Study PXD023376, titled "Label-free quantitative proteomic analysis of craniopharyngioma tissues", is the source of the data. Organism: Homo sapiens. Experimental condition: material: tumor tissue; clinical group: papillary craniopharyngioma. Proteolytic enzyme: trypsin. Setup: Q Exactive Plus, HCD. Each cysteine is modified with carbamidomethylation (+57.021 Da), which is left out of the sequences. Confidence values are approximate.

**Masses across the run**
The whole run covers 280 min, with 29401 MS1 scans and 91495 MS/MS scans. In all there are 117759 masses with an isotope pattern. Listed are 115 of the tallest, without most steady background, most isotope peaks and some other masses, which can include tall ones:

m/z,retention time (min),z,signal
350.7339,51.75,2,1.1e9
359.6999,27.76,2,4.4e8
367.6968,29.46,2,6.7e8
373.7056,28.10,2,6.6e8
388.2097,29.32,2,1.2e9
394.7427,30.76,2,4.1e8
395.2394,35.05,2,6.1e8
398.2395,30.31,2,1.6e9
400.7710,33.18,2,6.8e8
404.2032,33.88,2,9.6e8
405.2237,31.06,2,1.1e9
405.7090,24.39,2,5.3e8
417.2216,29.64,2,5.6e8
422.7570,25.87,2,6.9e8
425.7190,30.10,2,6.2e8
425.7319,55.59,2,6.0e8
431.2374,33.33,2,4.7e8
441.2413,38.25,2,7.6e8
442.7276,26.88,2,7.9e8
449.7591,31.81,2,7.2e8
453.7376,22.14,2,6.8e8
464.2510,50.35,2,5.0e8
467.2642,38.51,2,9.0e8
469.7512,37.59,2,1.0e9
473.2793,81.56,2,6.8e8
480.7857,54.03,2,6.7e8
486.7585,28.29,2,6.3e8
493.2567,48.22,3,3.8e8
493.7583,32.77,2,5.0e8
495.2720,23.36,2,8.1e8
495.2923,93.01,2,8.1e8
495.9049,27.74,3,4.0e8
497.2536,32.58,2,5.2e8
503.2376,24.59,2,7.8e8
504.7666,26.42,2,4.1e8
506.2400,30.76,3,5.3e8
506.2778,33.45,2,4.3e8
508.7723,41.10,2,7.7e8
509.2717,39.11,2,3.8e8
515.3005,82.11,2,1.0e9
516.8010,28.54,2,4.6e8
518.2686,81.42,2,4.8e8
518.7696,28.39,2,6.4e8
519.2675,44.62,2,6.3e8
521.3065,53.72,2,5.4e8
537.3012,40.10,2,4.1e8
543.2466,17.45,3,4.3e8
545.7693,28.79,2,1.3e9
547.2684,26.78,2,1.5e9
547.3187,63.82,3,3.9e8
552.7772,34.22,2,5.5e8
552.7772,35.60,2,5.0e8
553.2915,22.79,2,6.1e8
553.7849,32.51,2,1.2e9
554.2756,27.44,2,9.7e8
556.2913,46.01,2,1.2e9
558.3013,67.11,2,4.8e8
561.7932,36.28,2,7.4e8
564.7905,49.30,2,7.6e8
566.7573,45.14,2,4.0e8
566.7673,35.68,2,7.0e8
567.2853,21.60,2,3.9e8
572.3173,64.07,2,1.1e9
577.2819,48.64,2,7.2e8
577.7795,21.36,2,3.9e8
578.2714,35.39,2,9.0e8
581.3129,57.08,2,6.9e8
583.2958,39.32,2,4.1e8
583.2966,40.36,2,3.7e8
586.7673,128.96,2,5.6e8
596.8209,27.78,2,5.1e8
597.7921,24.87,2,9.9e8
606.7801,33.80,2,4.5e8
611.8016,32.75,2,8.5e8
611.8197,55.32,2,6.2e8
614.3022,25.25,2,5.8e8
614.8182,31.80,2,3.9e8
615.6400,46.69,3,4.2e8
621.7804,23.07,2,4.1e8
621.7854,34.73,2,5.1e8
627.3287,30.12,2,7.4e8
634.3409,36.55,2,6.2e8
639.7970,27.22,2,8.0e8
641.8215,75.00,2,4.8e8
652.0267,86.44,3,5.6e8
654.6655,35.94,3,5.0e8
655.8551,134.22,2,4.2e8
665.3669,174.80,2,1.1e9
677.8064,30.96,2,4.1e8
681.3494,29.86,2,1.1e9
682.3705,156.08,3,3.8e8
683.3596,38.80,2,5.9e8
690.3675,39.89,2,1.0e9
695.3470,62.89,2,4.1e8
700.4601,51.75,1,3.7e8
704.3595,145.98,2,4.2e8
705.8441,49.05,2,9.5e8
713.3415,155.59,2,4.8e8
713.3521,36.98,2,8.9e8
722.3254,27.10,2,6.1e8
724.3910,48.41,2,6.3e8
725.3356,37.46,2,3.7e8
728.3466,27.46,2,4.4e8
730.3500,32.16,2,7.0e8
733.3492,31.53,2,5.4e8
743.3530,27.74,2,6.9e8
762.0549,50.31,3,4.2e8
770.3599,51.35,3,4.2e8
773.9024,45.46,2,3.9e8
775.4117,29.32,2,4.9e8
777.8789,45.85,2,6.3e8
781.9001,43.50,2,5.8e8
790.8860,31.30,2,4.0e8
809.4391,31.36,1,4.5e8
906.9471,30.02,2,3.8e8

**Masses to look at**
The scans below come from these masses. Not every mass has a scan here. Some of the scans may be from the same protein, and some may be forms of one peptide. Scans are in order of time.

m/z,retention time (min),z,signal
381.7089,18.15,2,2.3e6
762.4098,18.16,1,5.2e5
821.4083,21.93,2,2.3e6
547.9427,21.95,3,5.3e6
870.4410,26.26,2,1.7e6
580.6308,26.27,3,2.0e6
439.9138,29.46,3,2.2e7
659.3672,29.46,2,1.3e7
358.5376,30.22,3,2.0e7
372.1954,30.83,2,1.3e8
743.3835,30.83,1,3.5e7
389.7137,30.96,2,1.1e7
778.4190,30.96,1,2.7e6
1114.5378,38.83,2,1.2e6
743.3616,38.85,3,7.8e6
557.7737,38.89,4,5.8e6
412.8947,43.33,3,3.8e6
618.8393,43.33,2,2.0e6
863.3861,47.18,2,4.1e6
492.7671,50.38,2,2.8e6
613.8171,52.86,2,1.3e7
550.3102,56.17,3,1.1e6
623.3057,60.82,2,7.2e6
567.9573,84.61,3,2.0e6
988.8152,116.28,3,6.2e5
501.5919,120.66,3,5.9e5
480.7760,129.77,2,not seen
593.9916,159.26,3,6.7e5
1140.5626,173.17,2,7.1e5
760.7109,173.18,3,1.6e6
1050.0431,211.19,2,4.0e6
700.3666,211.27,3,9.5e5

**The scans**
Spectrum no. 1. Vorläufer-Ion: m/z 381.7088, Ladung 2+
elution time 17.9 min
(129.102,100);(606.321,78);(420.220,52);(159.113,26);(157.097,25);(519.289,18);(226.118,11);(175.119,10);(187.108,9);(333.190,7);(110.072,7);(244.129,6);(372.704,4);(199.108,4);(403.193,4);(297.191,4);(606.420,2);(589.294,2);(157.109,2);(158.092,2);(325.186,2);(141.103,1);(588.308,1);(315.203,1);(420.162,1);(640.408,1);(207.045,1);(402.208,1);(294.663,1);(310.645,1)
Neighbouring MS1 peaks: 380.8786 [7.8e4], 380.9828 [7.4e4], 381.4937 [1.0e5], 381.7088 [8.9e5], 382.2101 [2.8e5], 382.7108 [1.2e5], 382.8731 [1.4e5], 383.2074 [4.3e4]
First choice: GVSVSSAR
Match probability: 99%
Protein: Keratin, type I cytoskeletal 19 (KRT19, P08727) (or a close relative)
Ion assignments: a(2) (129.102) | b(2) (157.097) | y(1)-H2O (157.109) | y(1)-NH3 (158.092) | internal VS-CO (159.113) | y(1) (175.119) | internal VS (187.108) | b(3)-H2O (226.118) | b(3) (244.129) | b(4)-H2O (325.186) | y(3) (333.190) | parent-H2O++ (372.704) | y(4)-H2O (402.208) | y(4)-NH3 (403.193) | y(4) (420.220) | y(5) (519.289) | y(6)-NH3 (589.294) | y(6) (606.321)

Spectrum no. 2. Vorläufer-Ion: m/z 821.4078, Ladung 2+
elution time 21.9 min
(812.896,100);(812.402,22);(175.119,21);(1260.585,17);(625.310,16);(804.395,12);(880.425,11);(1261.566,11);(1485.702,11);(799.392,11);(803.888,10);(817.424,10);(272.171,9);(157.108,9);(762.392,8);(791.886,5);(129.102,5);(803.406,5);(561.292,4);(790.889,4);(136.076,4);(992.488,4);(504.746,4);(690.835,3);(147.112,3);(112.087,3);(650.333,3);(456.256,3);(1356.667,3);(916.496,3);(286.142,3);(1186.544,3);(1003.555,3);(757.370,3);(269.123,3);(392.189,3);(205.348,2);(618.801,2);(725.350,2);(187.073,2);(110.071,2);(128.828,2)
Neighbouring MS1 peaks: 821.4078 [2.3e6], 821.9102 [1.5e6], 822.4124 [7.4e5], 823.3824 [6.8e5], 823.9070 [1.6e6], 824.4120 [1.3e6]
First choice: REVAGHTEQLQMSR
Match probability: 99%
Protein: Keratin, type I cytoskeletal 19 (KRT19, P08727) (or a close relative)
Ion assignments: imm. H (110.071) | imm. R-NH3 (112.087) | y(1)-H2O (157.108) | y(1) (175.119) | b(2)-NH3 (269.123) | b(4) (456.256) | b(9)++ (504.746) | b(10)++ (561.292) | b(11)++ (625.310) | b(6) (650.333) | b(12)++ (690.835) | b(13)-H2O++ (725.350) | y(6) (762.392) | parent-H2O++ (812.402) | parent-NH3++ (812.896) | b(8) (880.425) | y(8) (992.488) | y(10) (1186.544) | y(12) (1356.667) | y(13) (1485.702)

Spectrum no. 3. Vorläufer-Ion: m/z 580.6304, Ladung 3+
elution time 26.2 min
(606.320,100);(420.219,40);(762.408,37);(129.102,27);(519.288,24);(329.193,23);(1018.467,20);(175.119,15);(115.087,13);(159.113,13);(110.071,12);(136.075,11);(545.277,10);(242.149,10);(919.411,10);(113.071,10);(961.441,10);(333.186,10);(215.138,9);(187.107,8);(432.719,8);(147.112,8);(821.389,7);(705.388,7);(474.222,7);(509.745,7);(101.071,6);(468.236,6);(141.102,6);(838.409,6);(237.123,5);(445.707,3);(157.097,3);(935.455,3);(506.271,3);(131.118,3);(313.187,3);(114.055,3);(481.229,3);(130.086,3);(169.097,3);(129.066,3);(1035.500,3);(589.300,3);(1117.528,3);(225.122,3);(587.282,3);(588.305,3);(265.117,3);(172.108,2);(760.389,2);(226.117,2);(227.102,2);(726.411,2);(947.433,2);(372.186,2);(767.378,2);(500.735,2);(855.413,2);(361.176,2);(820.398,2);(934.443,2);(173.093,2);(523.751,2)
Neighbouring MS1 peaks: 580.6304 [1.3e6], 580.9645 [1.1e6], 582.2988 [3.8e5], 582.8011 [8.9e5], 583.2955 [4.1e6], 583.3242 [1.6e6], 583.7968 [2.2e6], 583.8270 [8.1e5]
Relative to scan 1, this peptide measures about 977.47 Da heavier. Recurring here: that scan's y(1), y(3), y(4), y(5) and y(6).
First choice: APSIHGGSGGR(+0.98)GVSVSSAR
Match probability: 90%
Protein: Keratin, type I cytoskeletal 19 (KRT19, P08727) (or a close relative)
Ion assignments: imm. H (110.071) | internal GV-CO (129.102) | a(2) (141.102) | internal GV (157.097) | internal VS-CO (159.113) | b(2) (169.097) | y(1) (175.119) | internal VS (187.107) | y(3) (333.186) | y(4) (420.219) | b(11)-NH3++ (481.229) | b(5) (506.271) | y(5) (519.288) | b(6)-H2O (545.277) | y(6)-H2O (588.305) | y(13)++ (589.300) | y(6) (606.320) | y(7) (705.388) | y(8) (762.408) | b(10) (821.389) | b(11)-NH3 (961.441) | b(12)-NH3 (1018.467) | b(12) (1035.500) | b(13)-NH3 (1117.528)

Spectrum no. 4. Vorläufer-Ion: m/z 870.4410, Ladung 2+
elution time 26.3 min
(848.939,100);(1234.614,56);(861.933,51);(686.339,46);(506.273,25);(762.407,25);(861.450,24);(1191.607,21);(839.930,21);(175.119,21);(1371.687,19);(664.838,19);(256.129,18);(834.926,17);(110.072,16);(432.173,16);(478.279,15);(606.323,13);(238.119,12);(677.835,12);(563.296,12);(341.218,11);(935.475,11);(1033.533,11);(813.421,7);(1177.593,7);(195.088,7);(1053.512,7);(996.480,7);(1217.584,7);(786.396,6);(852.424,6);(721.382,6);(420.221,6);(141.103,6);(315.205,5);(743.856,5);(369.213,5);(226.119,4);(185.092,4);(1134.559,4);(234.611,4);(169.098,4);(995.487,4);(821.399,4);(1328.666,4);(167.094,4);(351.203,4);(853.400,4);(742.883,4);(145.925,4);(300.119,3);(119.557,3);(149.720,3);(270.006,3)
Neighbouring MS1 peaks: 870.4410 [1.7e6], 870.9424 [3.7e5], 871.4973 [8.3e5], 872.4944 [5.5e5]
Same neutral mass as scan 3, in a different charge state and at about the same time. Recurring here: scan 3's b(2), b(5), b(10), y(1), y(4), y(6) and y(8).
First choice: APSIHGGSGGR(+0.98)GVSVSSAR
Match probability: 90%
Protein: Keratin, type I cytoskeletal 19 (KRT19, P08727) (or a close relative)
Ion assignments: imm. H (110.072) | a(2) (141.103) | internal HG-CO (167.094) | b(2) (169.098) | y(1) (175.119) | internal PS (185.092) | internal HG (195.088) | b(3)-H2O (238.119) | b(3) (256.129) | a(4) (341.218) | b(4)-H2O (351.203) | b(4) (369.213) | y(4) (420.221) | a(5) (478.279) | b(5) (506.273) | b(6) (563.296) | y(6) (606.323) | y(15)-NH3++ (677.835) | y(15)++ (686.339) | y(16)++ (742.883) | y(8) (762.407) | y(17)++ (786.396) | b(10) (821.399) | y(18)++ (834.926) | parent-H2O++ (861.450) | parent-NH3++ (861.933) | y(11) (1033.533) | b(13) (1134.559) | y(13) (1177.593) | y(14)-NH3 (1217.584) | y(14) (1234.614) | y(15) (1371.687)

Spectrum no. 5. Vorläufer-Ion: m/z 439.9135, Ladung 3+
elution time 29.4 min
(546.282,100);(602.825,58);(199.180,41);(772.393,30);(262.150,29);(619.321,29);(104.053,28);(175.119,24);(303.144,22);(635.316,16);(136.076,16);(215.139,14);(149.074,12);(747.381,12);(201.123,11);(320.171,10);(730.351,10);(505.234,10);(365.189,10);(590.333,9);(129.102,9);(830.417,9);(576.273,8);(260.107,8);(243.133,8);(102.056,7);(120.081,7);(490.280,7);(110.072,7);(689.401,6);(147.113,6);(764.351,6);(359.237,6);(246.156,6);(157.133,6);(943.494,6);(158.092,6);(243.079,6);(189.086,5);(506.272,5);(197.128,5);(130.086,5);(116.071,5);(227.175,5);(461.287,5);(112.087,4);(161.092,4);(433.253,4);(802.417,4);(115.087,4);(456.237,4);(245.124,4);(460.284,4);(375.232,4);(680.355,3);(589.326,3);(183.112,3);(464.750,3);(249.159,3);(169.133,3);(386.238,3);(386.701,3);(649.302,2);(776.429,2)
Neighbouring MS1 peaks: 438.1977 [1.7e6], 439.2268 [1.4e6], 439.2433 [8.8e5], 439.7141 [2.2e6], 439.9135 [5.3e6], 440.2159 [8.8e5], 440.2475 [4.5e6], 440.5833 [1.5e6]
First choice: IIYRPVAGGESR
Match probability: 99%
Protein: Collagen alpha-1(XII) chain (COL12A1, Q99715)
Ion assignments: imm. E (102.056) | imm. R-NH3 (112.087) | imm. Y (136.076) | y(1)-NH3 (158.092) | internal PV-CO (169.133) | y(1) (175.119) | internal PV (197.128) | a(2) (199.180) | b(2) (227.175) | y(2)-NH3 (245.124) | y(2) (262.150) | internal YR (320.171) | y(8)++ (386.701) | internal IYR (433.253) | y(9)-NH3++ (456.237) | y(9)++ (464.750) | y(5) (505.234) | y(10)++ (546.282) | y(6) (576.273) | y(11)++ (602.825) | y(8) (772.393)

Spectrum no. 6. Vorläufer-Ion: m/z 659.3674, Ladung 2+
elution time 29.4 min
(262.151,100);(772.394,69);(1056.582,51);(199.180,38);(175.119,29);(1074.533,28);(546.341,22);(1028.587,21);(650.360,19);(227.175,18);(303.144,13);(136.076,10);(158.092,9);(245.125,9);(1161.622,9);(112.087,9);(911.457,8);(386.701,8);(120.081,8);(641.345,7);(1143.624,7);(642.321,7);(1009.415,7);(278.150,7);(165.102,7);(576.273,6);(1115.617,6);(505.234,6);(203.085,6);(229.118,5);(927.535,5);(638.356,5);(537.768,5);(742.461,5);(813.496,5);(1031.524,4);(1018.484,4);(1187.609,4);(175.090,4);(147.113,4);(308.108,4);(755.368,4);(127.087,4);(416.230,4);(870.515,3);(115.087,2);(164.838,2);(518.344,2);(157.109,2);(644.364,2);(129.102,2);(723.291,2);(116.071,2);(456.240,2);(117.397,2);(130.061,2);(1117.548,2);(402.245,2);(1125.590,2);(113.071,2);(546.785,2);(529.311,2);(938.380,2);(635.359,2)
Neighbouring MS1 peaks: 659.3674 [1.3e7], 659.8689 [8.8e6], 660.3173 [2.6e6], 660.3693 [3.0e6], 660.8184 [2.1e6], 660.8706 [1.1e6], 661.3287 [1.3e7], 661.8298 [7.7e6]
Same neutral mass as scan 5, at another charge and at about the same time. Recurring here: that scan's b(2), y(1), y(2), y(5), y(6), y(8) and y(8)++.
First choice: IIYRPVAGGESR
Match probability: 99%
Protein: Collagen alpha-1(XII) chain (COL12A1, Q99715)
Ion assignments: imm. R-NH3 (112.087) | imm. Y (136.076) | y(1)-H2O (157.109) | y(1)-NH3 (158.092) | y(1) (175.119) | a(2) (199.180) | b(2) (227.175) | y(2)-NH3 (245.125) | y(2) (262.151) | y(8)++ (386.701) | y(9)-NH3++ (456.240) | y(5) (505.234) | a(4) (518.344) | b(4)-NH3 (529.311) | y(10)-NH3++ (537.768) | b(4) (546.341) | y(6) (576.273) | parent-H2O++ (650.360) | b(6) (742.461) | y(8)-NH3 (755.368) | y(8) (772.394) | b(7) (813.496) | b(8) (870.515) | b(9) (927.535) | a(10) (1028.587) | b(10) (1056.582) | y(10)-NH3 (1074.533) | a(11) (1115.617) | b(11) (1143.624) | y(11)-NH3 (1187.609)

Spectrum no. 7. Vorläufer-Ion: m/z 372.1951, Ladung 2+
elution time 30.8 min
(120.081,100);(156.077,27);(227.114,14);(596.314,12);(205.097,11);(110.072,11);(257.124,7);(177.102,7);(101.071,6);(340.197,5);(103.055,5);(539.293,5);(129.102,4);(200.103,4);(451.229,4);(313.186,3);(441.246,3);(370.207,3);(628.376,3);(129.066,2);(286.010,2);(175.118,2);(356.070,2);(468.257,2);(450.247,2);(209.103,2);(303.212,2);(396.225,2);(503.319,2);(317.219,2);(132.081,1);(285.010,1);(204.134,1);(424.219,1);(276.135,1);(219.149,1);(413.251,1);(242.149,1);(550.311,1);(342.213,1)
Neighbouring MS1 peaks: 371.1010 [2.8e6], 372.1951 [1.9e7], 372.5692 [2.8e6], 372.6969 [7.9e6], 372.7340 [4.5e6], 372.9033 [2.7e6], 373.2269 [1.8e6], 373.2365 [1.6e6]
First choice: FGAQLAH
Match probability: 99%
Protein: Keratin, type I cytoskeletal 19 (KRT19, P08727) (or a close relative)
Ion assignments: imm. Q (101.071) | imm. H (110.072) | imm. F (120.081) | internal GA (129.066) | y(1) (156.077) | a(2) (177.102) | internal AQ (200.103) | b(2) (205.097) | y(2)-H2O (209.103) | y(2) (227.114) | internal QL (242.149) | internal GAQ (257.124) | b(3) (276.135) | internal AQL (313.186) | y(3) (340.197) | internal GAQL (370.207) | y(4)-H2O (450.247) | y(4)-NH3 (451.229) | y(4) (468.257) | y(5) (539.293) | y(6) (596.314)

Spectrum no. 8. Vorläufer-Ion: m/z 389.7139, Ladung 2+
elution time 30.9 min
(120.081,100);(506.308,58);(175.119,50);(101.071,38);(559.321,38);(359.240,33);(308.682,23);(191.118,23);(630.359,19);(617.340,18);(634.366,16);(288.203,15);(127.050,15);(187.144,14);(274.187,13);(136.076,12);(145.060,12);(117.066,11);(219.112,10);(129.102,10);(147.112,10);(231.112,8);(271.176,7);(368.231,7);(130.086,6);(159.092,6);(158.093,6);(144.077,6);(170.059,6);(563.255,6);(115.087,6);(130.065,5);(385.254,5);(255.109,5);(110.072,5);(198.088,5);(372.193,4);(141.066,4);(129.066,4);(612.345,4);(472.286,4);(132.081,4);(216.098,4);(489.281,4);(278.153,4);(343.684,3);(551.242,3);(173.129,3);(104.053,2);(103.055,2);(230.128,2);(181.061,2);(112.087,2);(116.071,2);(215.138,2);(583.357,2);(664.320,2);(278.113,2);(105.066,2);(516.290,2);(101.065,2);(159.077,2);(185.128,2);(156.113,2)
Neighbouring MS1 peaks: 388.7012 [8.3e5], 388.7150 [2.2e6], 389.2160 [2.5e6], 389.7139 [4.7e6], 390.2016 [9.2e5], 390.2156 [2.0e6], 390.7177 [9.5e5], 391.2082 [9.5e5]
First choice: GSQFAIR
Match probability: 99%
Protein: Mitochondrial import receptor subunit TOM7 homolog (TOMM7, Q9P0U1)
Ion assignments: imm. Q (101.071) | imm. R-NH3 (112.087) | a(2) (117.066) | imm. F (120.081) | b(2)-H2O (127.050) | b(2) (145.060) | y(1)-NH3 (158.093) | y(1) (175.119) | internal AI (185.128) | internal FA-CO (191.118) | internal SQ-H2O (198.088) | internal SQ (216.098) | internal FA (219.112) | b(3)-H2O (255.109) | y(2)-NH3 (271.176) | y(2) (288.203) | y(3) (359.240) | y(4)-NH3 (489.281) | y(4) (506.308) | y(5)-NH3 (617.340) | y(5) (634.366)

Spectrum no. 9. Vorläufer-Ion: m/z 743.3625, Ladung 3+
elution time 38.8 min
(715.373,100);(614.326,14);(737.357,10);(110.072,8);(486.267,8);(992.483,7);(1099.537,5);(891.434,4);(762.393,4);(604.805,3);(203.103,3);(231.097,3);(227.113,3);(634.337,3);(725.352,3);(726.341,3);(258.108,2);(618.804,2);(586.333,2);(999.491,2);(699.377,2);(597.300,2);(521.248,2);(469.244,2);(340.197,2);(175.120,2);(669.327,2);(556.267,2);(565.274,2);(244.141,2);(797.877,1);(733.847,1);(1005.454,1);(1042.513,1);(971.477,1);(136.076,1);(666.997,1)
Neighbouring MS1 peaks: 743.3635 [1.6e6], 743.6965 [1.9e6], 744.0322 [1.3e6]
Against scan 2, this peptide measures about 586.26 Da heavier. Recurring here: that scan's y(1), y(6) and y(8). Moved by the same mass, divided by the ion's charge: scan 2's b(4) to 1042.513 (b(9) here), b(9)++ to 797.877 (b(14)++ here).
First choice: TEELNREVAGHTEQLQMSR
Match probability: 99%
Protein: Keratin, type I cytoskeletal 19 (KRT19, P08727) (or a close relative)
Ion assignments: imm. H (110.072) | y(1) (175.120) | a(2) (203.103) | b(2) (231.097) | y(2)-H2O (244.141) | y(4) (521.248) | y(9)-H2O++ (556.267) | y(9)++ (565.274) | b(11)++ (618.804) | y(5) (634.337) | b(12)++ (669.327) | b(6)-H2O (725.352) | b(6)-NH3 (726.341) | b(13)++ (733.847) | parent-H2O+++ (737.357) | y(6) (762.393) | b(14)++ (797.877) | y(7) (891.434) | b(8) (971.477) | y(8) (992.483) | y(17)++ (999.491) | b(9) (1042.513) | b(10) (1099.537)

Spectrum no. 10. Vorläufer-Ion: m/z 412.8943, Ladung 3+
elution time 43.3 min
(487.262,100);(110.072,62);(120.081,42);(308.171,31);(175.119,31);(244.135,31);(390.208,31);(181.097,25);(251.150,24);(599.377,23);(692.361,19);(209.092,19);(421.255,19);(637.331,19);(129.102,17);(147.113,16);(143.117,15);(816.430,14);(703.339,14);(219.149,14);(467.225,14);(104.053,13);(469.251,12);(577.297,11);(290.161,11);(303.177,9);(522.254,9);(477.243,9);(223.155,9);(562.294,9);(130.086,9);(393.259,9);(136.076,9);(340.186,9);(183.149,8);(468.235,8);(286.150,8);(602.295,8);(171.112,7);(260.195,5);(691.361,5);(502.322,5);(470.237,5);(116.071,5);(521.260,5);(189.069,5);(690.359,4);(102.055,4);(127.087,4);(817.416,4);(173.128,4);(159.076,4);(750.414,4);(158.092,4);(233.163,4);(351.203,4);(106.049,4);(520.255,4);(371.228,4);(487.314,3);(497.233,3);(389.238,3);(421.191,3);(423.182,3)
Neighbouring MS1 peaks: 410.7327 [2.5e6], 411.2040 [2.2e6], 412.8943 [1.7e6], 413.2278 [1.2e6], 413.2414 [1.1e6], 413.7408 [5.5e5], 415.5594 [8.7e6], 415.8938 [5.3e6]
First choice: LGLHLTDPSQR
Match probability: 99%
Protein: Catenin beta-1 (CTNNB1, P35222)
Ion assignments: imm. H (110.072) | a(2) (143.117) | y(1)-NH3 (158.092) | b(2) (171.112) | y(1) (175.119) | internal LH-CO (223.155) | y(4)++ (244.135) | internal LH (251.150) | y(2)-NH3 (286.150) | y(2) (303.177) | internal GLH (308.171) | y(3) (390.208) | a(4) (393.259) | b(4) (421.255) | internal HLTD (467.225) | y(8)-H2O++ (468.235) | y(4)-H2O (469.251) | y(4)-NH3 (470.237) | y(8)++ (477.243) | y(4) (487.262) | y(10)++ (562.294) | y(6) (703.339) | b(7) (750.414)

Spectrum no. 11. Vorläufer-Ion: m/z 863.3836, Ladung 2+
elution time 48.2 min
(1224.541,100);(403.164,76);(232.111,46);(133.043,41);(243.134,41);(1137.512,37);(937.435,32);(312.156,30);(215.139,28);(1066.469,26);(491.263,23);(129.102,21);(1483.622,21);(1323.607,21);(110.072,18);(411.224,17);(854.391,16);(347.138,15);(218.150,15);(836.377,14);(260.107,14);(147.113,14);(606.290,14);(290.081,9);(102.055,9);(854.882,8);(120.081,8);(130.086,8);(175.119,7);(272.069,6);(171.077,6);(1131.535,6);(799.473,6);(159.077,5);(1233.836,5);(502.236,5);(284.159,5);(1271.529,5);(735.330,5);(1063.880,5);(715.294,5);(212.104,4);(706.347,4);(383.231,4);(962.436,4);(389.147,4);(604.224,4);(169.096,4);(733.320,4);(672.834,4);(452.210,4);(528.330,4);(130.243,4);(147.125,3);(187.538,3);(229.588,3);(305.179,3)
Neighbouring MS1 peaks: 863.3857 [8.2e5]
First choice: IECVSAETTEDCIAK
Match probability: 99%
Protein: Serotransferrin (TF, P02787)
Ion assignments: imm. E (102.055) | y(1)-H2O (129.102) | y(1)-NH3 (130.086) | imm. C(cam) (133.043) | y(1) (147.113) | internal SA (159.077) | a(2) (215.139) | y(2) (218.150) | internal CV-CO (232.111) | b(2) (243.134) | internal CV (260.107) | internal EC-H2O (272.069) | internal EC (290.081) | internal CVS (347.138) | internal ECV (389.147) | b(3) (403.164) | y(4) (491.263) | b(4) (502.236) | y(5) (606.290) | y(13)-H2O++ (733.320) | y(6) (735.330) | y(7) (836.377) | parent-H2O++ (854.391) | parent-NH3++ (854.882) | y(8) (937.435) | y(9) (1066.469) | y(10) (1137.512) | y(11) (1224.541) | y(12) (1323.607) | y(13) (1483.622)

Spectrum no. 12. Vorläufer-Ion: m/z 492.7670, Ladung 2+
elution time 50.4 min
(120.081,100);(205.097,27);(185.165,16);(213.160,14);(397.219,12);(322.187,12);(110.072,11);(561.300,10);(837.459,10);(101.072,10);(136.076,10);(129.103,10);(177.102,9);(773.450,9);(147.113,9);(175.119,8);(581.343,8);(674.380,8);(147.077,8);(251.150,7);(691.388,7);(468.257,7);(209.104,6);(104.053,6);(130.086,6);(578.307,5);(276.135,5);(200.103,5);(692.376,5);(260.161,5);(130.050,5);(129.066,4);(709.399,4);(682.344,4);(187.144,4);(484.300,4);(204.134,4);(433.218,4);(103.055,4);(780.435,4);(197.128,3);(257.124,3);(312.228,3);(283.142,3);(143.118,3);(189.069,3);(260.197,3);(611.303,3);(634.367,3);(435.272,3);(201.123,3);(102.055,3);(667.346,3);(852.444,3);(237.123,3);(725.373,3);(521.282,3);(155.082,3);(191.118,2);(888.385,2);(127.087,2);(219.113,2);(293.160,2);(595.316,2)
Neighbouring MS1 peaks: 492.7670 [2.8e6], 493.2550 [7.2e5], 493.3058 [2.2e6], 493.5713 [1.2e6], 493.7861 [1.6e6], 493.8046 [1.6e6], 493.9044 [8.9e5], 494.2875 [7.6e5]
Against scan 7, the neutral mass is about 241.14 Da heavier. Shared peaks include that scan's b(2) and b(3). Shifted by that mass: that scan's y(1) to 397.219 (y(3) here), y(2) to 468.257 (y(4) here), y(3) to 581.343 (y(5) here), y(4) to 709.399 (y(6) here), y(5) to 780.435 (y(7) here).
First choice: FGAQLAHIQ
Match probability: 99%
Protein: Keratin, type I cytoskeletal 19 (KRT19, P08727) (or a close relative)
Ion assignments: imm. Q (101.072) | imm. H (110.072) | imm. F (120.081) | y(1)-H2O (129.066) | y(1)-NH3 (130.050) | y(1) (147.077) | a(2) (177.102) | internal AQ (200.103) | b(2) (205.097) | internal AH (209.104) | internal HI (251.150) | internal GAQ (257.124) | y(2) (260.161) | b(3) (276.135) | internal LAH (322.187) | y(3) (397.219) | internal LAHI (435.272) | y(4) (468.257) | y(5) (581.343) | y(6)-NH3 (692.376) | y(6) (709.399) | b(7) (725.373) | y(7) (780.435) | y(8) (837.459)

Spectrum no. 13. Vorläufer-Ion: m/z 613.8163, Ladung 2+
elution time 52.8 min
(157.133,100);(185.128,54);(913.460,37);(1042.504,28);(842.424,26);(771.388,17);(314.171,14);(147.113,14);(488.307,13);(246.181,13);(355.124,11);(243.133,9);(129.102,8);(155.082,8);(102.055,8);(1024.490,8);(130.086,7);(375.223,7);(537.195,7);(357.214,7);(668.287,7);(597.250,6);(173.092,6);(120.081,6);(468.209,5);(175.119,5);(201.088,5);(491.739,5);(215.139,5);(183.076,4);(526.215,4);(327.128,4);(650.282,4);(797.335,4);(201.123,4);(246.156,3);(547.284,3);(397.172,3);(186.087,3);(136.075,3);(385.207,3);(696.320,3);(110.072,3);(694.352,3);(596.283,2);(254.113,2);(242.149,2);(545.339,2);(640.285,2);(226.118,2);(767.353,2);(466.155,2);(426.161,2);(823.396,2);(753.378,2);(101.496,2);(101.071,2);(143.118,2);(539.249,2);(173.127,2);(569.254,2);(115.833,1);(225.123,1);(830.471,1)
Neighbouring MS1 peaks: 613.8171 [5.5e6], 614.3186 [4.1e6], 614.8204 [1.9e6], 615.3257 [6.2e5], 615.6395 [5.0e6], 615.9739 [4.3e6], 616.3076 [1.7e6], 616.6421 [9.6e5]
First choice: ALEAAN(-17.03)GELEVK
Match probability: 70%
Alternatives: anything else (30%)
Protein: Keratin, type I cytoskeletal 19 (KRT19, P08727) (or a close relative), if the peptide is right
Ion assignments: imm. E (102.055) | y(1)-H2O (129.102) | y(1)-NH3 (130.086) | y(1) (147.113) | a(2) (157.133) | internal EA-CO (173.092) | internal EA-H2O (183.076) | b(2) (185.128) | internal EA (201.088) | internal LE-CO (215.139) | internal LE-H2O (225.123) | internal LE (243.133) | y(2) (246.181) | b(3) (314.171) | internal AN(-17.03)GE (355.124) | y(3)-H2O (357.214) | y(3) (375.223) | b(4) (385.207) | internal N(-17.03)GEL (397.172) | y(4) (488.307) | y(7)-H2O (753.378) | y(7) (771.388) | y(8) (842.424) | y(9) (913.460) | y(10)-H2O (1024.490) | y(10) (1042.504)

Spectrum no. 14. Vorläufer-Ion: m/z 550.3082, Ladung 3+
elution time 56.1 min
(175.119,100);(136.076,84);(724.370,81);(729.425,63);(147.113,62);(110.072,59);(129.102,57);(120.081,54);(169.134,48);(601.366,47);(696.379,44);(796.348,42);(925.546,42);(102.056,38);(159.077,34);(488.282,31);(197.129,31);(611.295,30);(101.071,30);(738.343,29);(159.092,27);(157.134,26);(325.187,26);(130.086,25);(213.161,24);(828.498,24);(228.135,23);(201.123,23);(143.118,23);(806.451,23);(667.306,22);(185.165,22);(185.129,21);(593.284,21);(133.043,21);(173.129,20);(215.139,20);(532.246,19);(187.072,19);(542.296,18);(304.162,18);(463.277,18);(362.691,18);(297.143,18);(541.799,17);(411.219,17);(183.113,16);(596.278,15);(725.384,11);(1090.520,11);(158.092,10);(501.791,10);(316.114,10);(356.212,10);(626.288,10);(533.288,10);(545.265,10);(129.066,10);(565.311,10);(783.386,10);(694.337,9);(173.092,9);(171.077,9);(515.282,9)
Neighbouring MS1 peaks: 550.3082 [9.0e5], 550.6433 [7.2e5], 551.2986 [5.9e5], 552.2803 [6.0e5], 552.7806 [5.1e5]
First choice: RHETSLPVQLEALR
Match probability: 99%
Protein: Leucine-rich repeat serine/threonine-protein kinase 2 (LRRK2, Q5S007)
Ion assignments: imm. Q (101.071) | imm. E (102.056) | imm. H (110.072) | y(1)-NH3 (158.092) | y(1) (175.119) | b(5)-H2O++ (297.143) | internal PVQ (325.187) | y(6)-H2O++ (356.212) | b(6)++ (362.691) | b(7)++ (411.219) | y(8)++ (463.277) | y(4) (488.282) | b(5)-H2O (593.284) | y(5) (601.366) | b(5) (611.295) | a(6) (696.379) | b(6) (724.370) | y(6) (729.425) | y(7) (828.498) | y(8) (925.546)

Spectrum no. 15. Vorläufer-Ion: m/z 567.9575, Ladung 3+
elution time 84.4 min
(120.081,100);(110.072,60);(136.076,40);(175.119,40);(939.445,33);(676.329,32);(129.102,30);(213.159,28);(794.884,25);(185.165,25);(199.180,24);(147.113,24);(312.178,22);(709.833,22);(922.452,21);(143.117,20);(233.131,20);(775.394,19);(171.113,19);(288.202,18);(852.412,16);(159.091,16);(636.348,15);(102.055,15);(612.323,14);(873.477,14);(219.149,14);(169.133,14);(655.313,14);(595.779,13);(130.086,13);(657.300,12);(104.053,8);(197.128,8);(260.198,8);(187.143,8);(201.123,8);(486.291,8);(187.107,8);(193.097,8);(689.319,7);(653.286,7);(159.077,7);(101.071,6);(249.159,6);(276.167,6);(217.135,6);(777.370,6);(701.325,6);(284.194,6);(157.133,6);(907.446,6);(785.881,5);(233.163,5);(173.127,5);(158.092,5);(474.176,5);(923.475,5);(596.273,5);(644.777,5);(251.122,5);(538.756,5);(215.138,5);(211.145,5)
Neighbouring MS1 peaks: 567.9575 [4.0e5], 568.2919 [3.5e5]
First choice: LGLLDNHSSEFNVTR
Match probability: 99%
Protein: Lon protease homolog, mitochondrial (LONP1, P36776)
Ion assignments: imm. E (102.055) | imm. H (110.072) | imm. F (120.081) | a(2) (143.117) | y(1)-NH3 (158.092) | b(2) (171.113) | internal VT-CO (173.127) | y(1) (175.119) | internal VT (201.123) | y(2) (276.167) | b(3) (284.194) | y(9)++ (538.756) | y(10)++ (595.779) | y(5) (636.348) | y(11)-NH3++ (644.777) | y(11)++ (653.286) | b(12)-H2O++ (655.313) | y(12)-NH3++ (701.325) | y(12)++ (709.833) | y(14)-H2O++ (785.881) | y(14)++ (794.884) | y(7) (852.412) | y(8) (939.445)

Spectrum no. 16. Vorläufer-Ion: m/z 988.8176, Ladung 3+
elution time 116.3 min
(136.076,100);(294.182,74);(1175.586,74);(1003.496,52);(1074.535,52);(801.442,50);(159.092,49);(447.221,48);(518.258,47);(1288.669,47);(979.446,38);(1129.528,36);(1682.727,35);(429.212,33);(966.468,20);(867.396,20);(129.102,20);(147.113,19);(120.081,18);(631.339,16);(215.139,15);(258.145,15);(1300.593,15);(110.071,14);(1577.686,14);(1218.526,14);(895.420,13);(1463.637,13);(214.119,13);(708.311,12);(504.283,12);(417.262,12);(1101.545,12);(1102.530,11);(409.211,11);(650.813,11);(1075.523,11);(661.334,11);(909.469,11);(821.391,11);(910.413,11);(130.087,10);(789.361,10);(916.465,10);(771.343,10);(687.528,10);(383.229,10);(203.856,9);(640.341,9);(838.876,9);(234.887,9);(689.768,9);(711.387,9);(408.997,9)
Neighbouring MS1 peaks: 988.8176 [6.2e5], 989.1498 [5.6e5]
First choice: RFVSSSSSGAYGGGYGGVLTASDGLLAGNEK
Match probability: 99%
Protein: Keratin, type I cytoskeletal 19 (KRT19, P08727) (or a close relative)
Ion assignments: imm. F (120.081) | y(1)-H2O (129.102) | y(1)-NH3 (130.087) | imm. Y (136.076) | y(1) (147.113) | internal GGV (214.119) | internal LT (215.139) | y(2)-H2O (258.145) | y(4)-H2O (429.212) | y(4) (447.221) | y(5) (518.258) | y(6) (631.339) | b(17)++ (789.361) | y(8) (801.442) | b(8)-NH3 (821.391) | b(18)++ (838.876) | b(9) (895.420) | y(20)-H2O++ (909.469) | y(9) (916.465) | b(10) (966.468) | y(10) (1003.496) | y(11) (1074.535) | b(11) (1129.528) | y(12) (1175.586) | y(13) (1288.669) | b(14) (1300.593) | b(15) (1463.637) | b(17) (1577.686)

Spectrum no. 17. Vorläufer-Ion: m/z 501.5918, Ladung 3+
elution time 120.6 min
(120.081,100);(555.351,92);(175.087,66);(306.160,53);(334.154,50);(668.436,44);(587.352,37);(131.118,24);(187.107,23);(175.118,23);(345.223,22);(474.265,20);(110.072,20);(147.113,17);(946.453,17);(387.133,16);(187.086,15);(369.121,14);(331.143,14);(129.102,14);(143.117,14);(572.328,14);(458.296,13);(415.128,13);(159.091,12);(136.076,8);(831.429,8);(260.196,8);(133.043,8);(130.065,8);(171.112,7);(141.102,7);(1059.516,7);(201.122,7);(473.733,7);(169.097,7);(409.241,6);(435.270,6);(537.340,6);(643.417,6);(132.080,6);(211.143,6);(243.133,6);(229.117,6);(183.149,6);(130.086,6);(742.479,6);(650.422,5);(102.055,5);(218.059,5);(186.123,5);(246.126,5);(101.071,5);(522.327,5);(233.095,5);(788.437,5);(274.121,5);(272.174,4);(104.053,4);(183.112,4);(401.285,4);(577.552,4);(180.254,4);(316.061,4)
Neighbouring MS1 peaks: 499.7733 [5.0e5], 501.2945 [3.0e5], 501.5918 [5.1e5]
First choice: LCGLIDCVHFLR
Match probability: 99%
Protein: Leucine-rich repeat serine/threonine-protein kinase 2 (LRRK2, Q5S007)
Ion assignments: imm. H (110.072) | imm. F (120.081) | imm. C(cam) (133.043) | y(1) (175.118) | a(2) (246.126) | b(2) (274.121) | b(3) (331.143) | y(3) (435.270) | y(7)++ (473.733) | y(4) (572.328) | y(6) (831.429) | y(7) (946.453)

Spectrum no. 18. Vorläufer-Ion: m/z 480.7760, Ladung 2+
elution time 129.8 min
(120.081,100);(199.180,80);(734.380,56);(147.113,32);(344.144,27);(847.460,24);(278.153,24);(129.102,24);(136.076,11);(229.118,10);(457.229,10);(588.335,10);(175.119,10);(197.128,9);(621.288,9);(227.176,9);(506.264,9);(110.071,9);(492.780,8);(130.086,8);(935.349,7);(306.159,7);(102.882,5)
First choice: ILLDDLMK
Match probability: 99%
Protein: Leucine-rich repeat serine/threonine-protein kinase 2 (LRRK2, Q5S007)
Ion assignments: y(1)-H2O (129.102) | y(1)-NH3 (130.086) | y(1) (147.113) | a(2) (199.180) | b(2) (227.176) | internal LD (229.118) | y(2) (278.153) | internal LDD (344.144) | internal LLDD (457.229) | y(4) (506.264) | y(5) (621.288) | y(6) (734.380) | y(7) (847.460)

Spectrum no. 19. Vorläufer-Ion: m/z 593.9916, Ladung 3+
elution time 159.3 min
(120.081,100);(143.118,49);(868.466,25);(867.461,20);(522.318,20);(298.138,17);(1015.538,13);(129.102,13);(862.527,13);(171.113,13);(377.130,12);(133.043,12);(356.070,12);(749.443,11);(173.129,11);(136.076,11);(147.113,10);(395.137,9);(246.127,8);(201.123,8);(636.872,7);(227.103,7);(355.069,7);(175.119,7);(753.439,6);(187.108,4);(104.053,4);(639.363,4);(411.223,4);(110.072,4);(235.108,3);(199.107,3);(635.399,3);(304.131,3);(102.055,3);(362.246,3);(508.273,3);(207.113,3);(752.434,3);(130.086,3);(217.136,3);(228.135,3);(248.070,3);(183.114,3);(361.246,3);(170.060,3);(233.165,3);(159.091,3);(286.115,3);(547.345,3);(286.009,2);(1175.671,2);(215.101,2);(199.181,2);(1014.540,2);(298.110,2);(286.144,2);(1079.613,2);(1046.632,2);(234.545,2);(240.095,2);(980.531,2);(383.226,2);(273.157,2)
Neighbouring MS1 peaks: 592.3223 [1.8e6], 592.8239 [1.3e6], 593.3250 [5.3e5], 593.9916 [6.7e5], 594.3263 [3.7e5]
First choice: FSCIPEAILNLPHLR
Match probability: 99%
Protein: Leucine-rich repeat serine/threonine-protein kinase 2 (LRRK2, Q5S007)
Ion assignments: imm. E (102.055) | imm. H (110.072) | imm. F (120.081) | imm. C(cam) (133.043) | y(1) (175.119) | a(2) (207.113) | b(2) (235.108) | internal PEA (298.138) | b(3)-H2O (377.130) | b(3) (395.137) | internal IPEA (411.223) | y(4) (522.318) | y(5) (635.399) | y(11)++ (636.872) | y(6) (749.443) | y(7) (862.527) | y(9) (1046.632) | y(10) (1175.671)

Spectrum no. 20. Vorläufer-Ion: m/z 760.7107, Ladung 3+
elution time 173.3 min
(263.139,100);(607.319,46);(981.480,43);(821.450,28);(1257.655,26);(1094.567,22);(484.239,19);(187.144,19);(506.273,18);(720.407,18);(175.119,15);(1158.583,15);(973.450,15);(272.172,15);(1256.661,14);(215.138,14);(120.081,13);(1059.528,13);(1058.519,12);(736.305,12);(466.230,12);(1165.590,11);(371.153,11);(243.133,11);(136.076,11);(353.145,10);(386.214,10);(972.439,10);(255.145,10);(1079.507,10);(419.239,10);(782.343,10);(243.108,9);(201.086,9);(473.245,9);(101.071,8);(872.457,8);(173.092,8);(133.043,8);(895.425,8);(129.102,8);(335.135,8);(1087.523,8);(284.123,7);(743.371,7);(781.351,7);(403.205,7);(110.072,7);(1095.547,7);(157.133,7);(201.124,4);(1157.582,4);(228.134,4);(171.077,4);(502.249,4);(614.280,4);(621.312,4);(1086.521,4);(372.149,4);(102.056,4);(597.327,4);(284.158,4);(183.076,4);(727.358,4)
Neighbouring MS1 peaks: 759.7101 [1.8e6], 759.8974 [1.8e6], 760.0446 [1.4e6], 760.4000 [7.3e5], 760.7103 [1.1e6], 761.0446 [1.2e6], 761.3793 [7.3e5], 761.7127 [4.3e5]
First choice: EATSILEENQALCTITSFPR
Match probability: 99%
Protein: Glutamate--cysteine ligase catalytic subunit (GCLC, P48506)
Ion assignments: imm. Q (101.071) | a(1) (102.056) | imm. F (120.081) | imm. C(cam) (133.043) | a(2) (173.092) | y(1) (175.119) | b(2)-H2O (183.076) | b(2) (201.086) | y(2)-NH3 (255.145) | y(2) (272.172) | b(3)-H2O (284.123) | b(4)-H2O (371.153) | internal ENQ (372.149) | y(3) (419.239) | b(5)-H2O (484.239) | b(5) (502.249) | y(4) (506.273) | b(6)-H2O (597.327) | y(5) (607.319) | y(6) (720.407) | y(7) (821.450) | y(8) (981.480) | y(9) (1094.567) | y(10) (1165.590)

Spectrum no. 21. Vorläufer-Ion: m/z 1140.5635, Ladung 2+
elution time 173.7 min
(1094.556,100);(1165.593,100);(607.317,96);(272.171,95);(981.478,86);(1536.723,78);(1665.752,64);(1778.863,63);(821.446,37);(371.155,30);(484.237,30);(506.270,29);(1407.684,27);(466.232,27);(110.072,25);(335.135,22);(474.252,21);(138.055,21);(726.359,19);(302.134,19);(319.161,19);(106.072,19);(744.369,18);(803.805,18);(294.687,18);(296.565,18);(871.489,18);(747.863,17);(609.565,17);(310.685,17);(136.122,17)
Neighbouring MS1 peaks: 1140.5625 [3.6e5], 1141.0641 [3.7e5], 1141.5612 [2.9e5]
Same neutral mass as scan 20, in a different charge state and at about the same time. Shared peaks include that scan's y(2), y(4), y(5), y(7), y(8), y(9) and y(10).
First choice: EATSILEENQALCTITSFPR
Match probability: 99%
Protein: Glutamate--cysteine ligase catalytic subunit (GCLC, P48506)
Ion assignments: y(2) (272.171) | b(3) (302.134) | b(4)-H2O (371.155) | b(5)-H2O (484.237) | y(4) (506.270) | y(5) (607.317) | b(7)-H2O (726.359) | b(7) (744.369) | y(7) (821.446) | y(8) (981.478) | y(9) (1094.556) | y(10) (1165.593) | y(12) (1407.684) | y(13) (1536.723) | y(14) (1665.752) | y(15) (1778.863)

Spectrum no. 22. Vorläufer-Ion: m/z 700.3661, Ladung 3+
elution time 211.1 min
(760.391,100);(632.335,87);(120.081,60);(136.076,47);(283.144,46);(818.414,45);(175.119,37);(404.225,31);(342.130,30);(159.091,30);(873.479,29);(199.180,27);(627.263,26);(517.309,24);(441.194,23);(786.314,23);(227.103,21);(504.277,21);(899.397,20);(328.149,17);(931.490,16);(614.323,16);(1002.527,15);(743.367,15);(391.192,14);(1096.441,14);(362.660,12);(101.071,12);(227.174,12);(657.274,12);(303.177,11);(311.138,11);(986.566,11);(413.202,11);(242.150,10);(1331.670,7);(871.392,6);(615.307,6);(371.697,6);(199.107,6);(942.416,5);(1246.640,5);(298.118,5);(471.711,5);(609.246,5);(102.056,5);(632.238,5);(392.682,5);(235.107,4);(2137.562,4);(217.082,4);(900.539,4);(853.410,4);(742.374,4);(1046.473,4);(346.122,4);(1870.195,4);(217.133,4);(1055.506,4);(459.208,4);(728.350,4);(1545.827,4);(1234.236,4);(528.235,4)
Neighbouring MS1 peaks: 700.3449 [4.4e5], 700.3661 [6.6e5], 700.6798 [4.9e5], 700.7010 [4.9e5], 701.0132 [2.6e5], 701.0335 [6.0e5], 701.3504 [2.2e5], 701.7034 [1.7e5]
First choice: LLPETPSDPFAIWQITDR
Match probability: 99%
Protein: Collagen alpha-1(XII) chain (COL12A1, Q99715)
Ion assignments: imm. Q (101.071) | imm. E (102.056) | imm. F (120.081) | imm. W (159.091) | y(1) (175.119) | a(2) (199.180) | b(2) (227.174) | internal PET (328.149) | y(3) (391.192) | y(4) (504.277) | y(5)-H2O (614.323) | y(5)-NH3 (615.307) | internal PETPSD (627.263) | y(5) (632.335) | y(6) (818.414) | y(7) (931.490) | y(8) (1002.527) | y(10) (1246.640)

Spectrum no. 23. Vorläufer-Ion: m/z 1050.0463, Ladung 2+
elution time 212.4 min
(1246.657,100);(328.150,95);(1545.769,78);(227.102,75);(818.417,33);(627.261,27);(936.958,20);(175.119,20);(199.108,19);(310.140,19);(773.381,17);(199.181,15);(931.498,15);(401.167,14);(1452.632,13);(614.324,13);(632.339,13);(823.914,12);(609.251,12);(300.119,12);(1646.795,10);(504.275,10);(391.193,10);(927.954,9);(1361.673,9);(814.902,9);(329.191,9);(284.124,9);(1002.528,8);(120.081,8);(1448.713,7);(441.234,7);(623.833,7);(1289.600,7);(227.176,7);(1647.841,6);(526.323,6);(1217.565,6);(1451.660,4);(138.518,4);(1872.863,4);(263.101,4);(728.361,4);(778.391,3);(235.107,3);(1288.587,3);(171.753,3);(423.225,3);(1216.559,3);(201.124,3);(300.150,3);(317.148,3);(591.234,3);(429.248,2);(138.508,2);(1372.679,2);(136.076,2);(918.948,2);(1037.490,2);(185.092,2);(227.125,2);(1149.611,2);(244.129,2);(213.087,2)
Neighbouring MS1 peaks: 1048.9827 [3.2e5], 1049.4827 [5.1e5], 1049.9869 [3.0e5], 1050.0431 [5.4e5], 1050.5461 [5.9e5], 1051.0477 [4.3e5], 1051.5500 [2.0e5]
Same neutral mass as scan 22, in a different charge state. Shared peaks include scan 22's y(1), y(3), y(4), y(5), y(6), y(7), y(8) and y(10).
First choice: LLPETPSDPFAIWQITDR
Match probability: 99%
Protein: Collagen alpha-1(XII) chain (COL12A1, Q99715)
Ion assignments: imm. F (120.081) | y(1) (175.119) | internal PS (185.092) | internal TP (199.108) | a(2) (199.181) | internal DP (213.087) | internal PE (227.102) | b(2) (227.176) | internal PSD (300.119) | internal PET-H2O (310.140) | internal PET (328.150) | y(3) (391.193) | internal TPSD (401.167) | internal PFAI (429.248) | internal LPET (441.234) | y(4) (504.275) | y(5)-H2O (614.324) | y(10)++ (623.833) | internal PETPSD (627.261) | y(5) (632.339) | y(13)++ (773.381) | y(14)-H2O++ (814.902) | y(6) (818.417) | y(14)++ (823.914) | y(16)-H2O++ (927.954) | y(7) (931.498) | y(16)++ (936.958) | y(8) (1002.528) | y(9) (1149.611) | y(10) (1246.657) | y(11) (1361.673) | y(12) (1448.713) | y(13) (1545.769) | y(14) (1646.795)

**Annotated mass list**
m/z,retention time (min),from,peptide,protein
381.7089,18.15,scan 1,GVSVSSAR,KRT19 (or a close relative)
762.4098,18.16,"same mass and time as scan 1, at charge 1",GVSVSSAR,KRT19 (or a close relative)
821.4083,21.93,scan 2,REVAGHTEQLQMSR,KRT19 (or a close relative)
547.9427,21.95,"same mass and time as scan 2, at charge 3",REVAGHTEQLQMSR,KRT19 (or a close relative)
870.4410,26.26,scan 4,APSIHGGSGGR(+0.98)GVSVSSAR,KRT19 (or a close relative)
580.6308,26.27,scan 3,APSIHGGSGGR(+0.98)GVSVSSAR,KRT19 (or a close relative)
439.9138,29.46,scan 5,IIYRPVAGGESR,COL12A1
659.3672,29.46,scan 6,IIYRPVAGGESR,COL12A1
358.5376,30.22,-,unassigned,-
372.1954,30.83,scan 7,FGAQLAH,KRT19 (or a close relative)
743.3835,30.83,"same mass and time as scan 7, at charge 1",FGAQLAH,KRT19 (or a close relative)
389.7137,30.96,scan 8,GSQFAIR,TOMM7
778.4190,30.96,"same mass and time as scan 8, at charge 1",GSQFAIR,TOMM7
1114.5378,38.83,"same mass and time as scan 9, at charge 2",TEELNREVAGHTEQLQMSR,KRT19 (or a close relative)
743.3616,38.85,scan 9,TEELNREVAGHTEQLQMSR,KRT19 (or a close relative)
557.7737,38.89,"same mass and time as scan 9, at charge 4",TEELNREVAGHTEQLQMSR,KRT19 (or a close relative)
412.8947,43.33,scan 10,LGLHLTDPSQR,CTNNB1
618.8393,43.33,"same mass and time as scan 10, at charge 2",LGLHLTDPSQR,CTNNB1
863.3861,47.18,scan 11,IECVSAETTEDCIAK,TF
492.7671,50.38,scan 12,FGAQLAHIQ,KRT19 (or a close relative)
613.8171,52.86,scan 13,ALEAAN(-17.03)GELEVK (uncertain),"KRT19 (or a close relative), if the peptide is right"
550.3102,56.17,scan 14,RHETSLPVQLEALR,LRRK2
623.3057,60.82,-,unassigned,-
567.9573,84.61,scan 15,LGLLDNHSSEFNVTR,LONP1
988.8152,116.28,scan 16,RFVSSSSSGAYGGGYGGVLTASDGLLAGNEK,KRT19 (or a close relative)
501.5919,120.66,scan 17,LCGLIDCVHFLR,LRRK2
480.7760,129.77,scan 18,ILLDDLMK,LRRK2
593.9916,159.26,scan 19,FSCIPEAILNLPHLR,LRRK2
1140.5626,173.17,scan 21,EATSILEENQALCTITSFPR,GCLC
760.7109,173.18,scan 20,EATSILEENQALCTITSFPR,GCLC
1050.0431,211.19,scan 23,LLPETPSDPFAIWQITDR,COL12A1
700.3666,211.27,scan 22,LLPETPSDPFAIWQITDR,COL12A1

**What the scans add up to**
- Scans 1, 2, 3, 4, 7, 9, 12 and 16: 7 peptides of Keratin, type I cytoskeletal 19 (KRT19, P08727). These scans cover residues 33-81, 275-293 and 331-339 of its 400 residues. Scan 13 may belong here too.
- Scans 5, 6, 22 and 23: 2 peptides of Collagen alpha-1(XII) chain (COL12A1, Q99715). These scans cover residues 755-766 and 2585-2602 of its 3063 residues.
- Scans 14, 17, 18 and 19: 4 peptides of Leucine-rich repeat serine/threonine-protein kinase 2 (LRRK2, Q5S007). These scans cover residues 493-506, 1185-1199, 1825-1832 and 2383-2394 of its 2527 residues.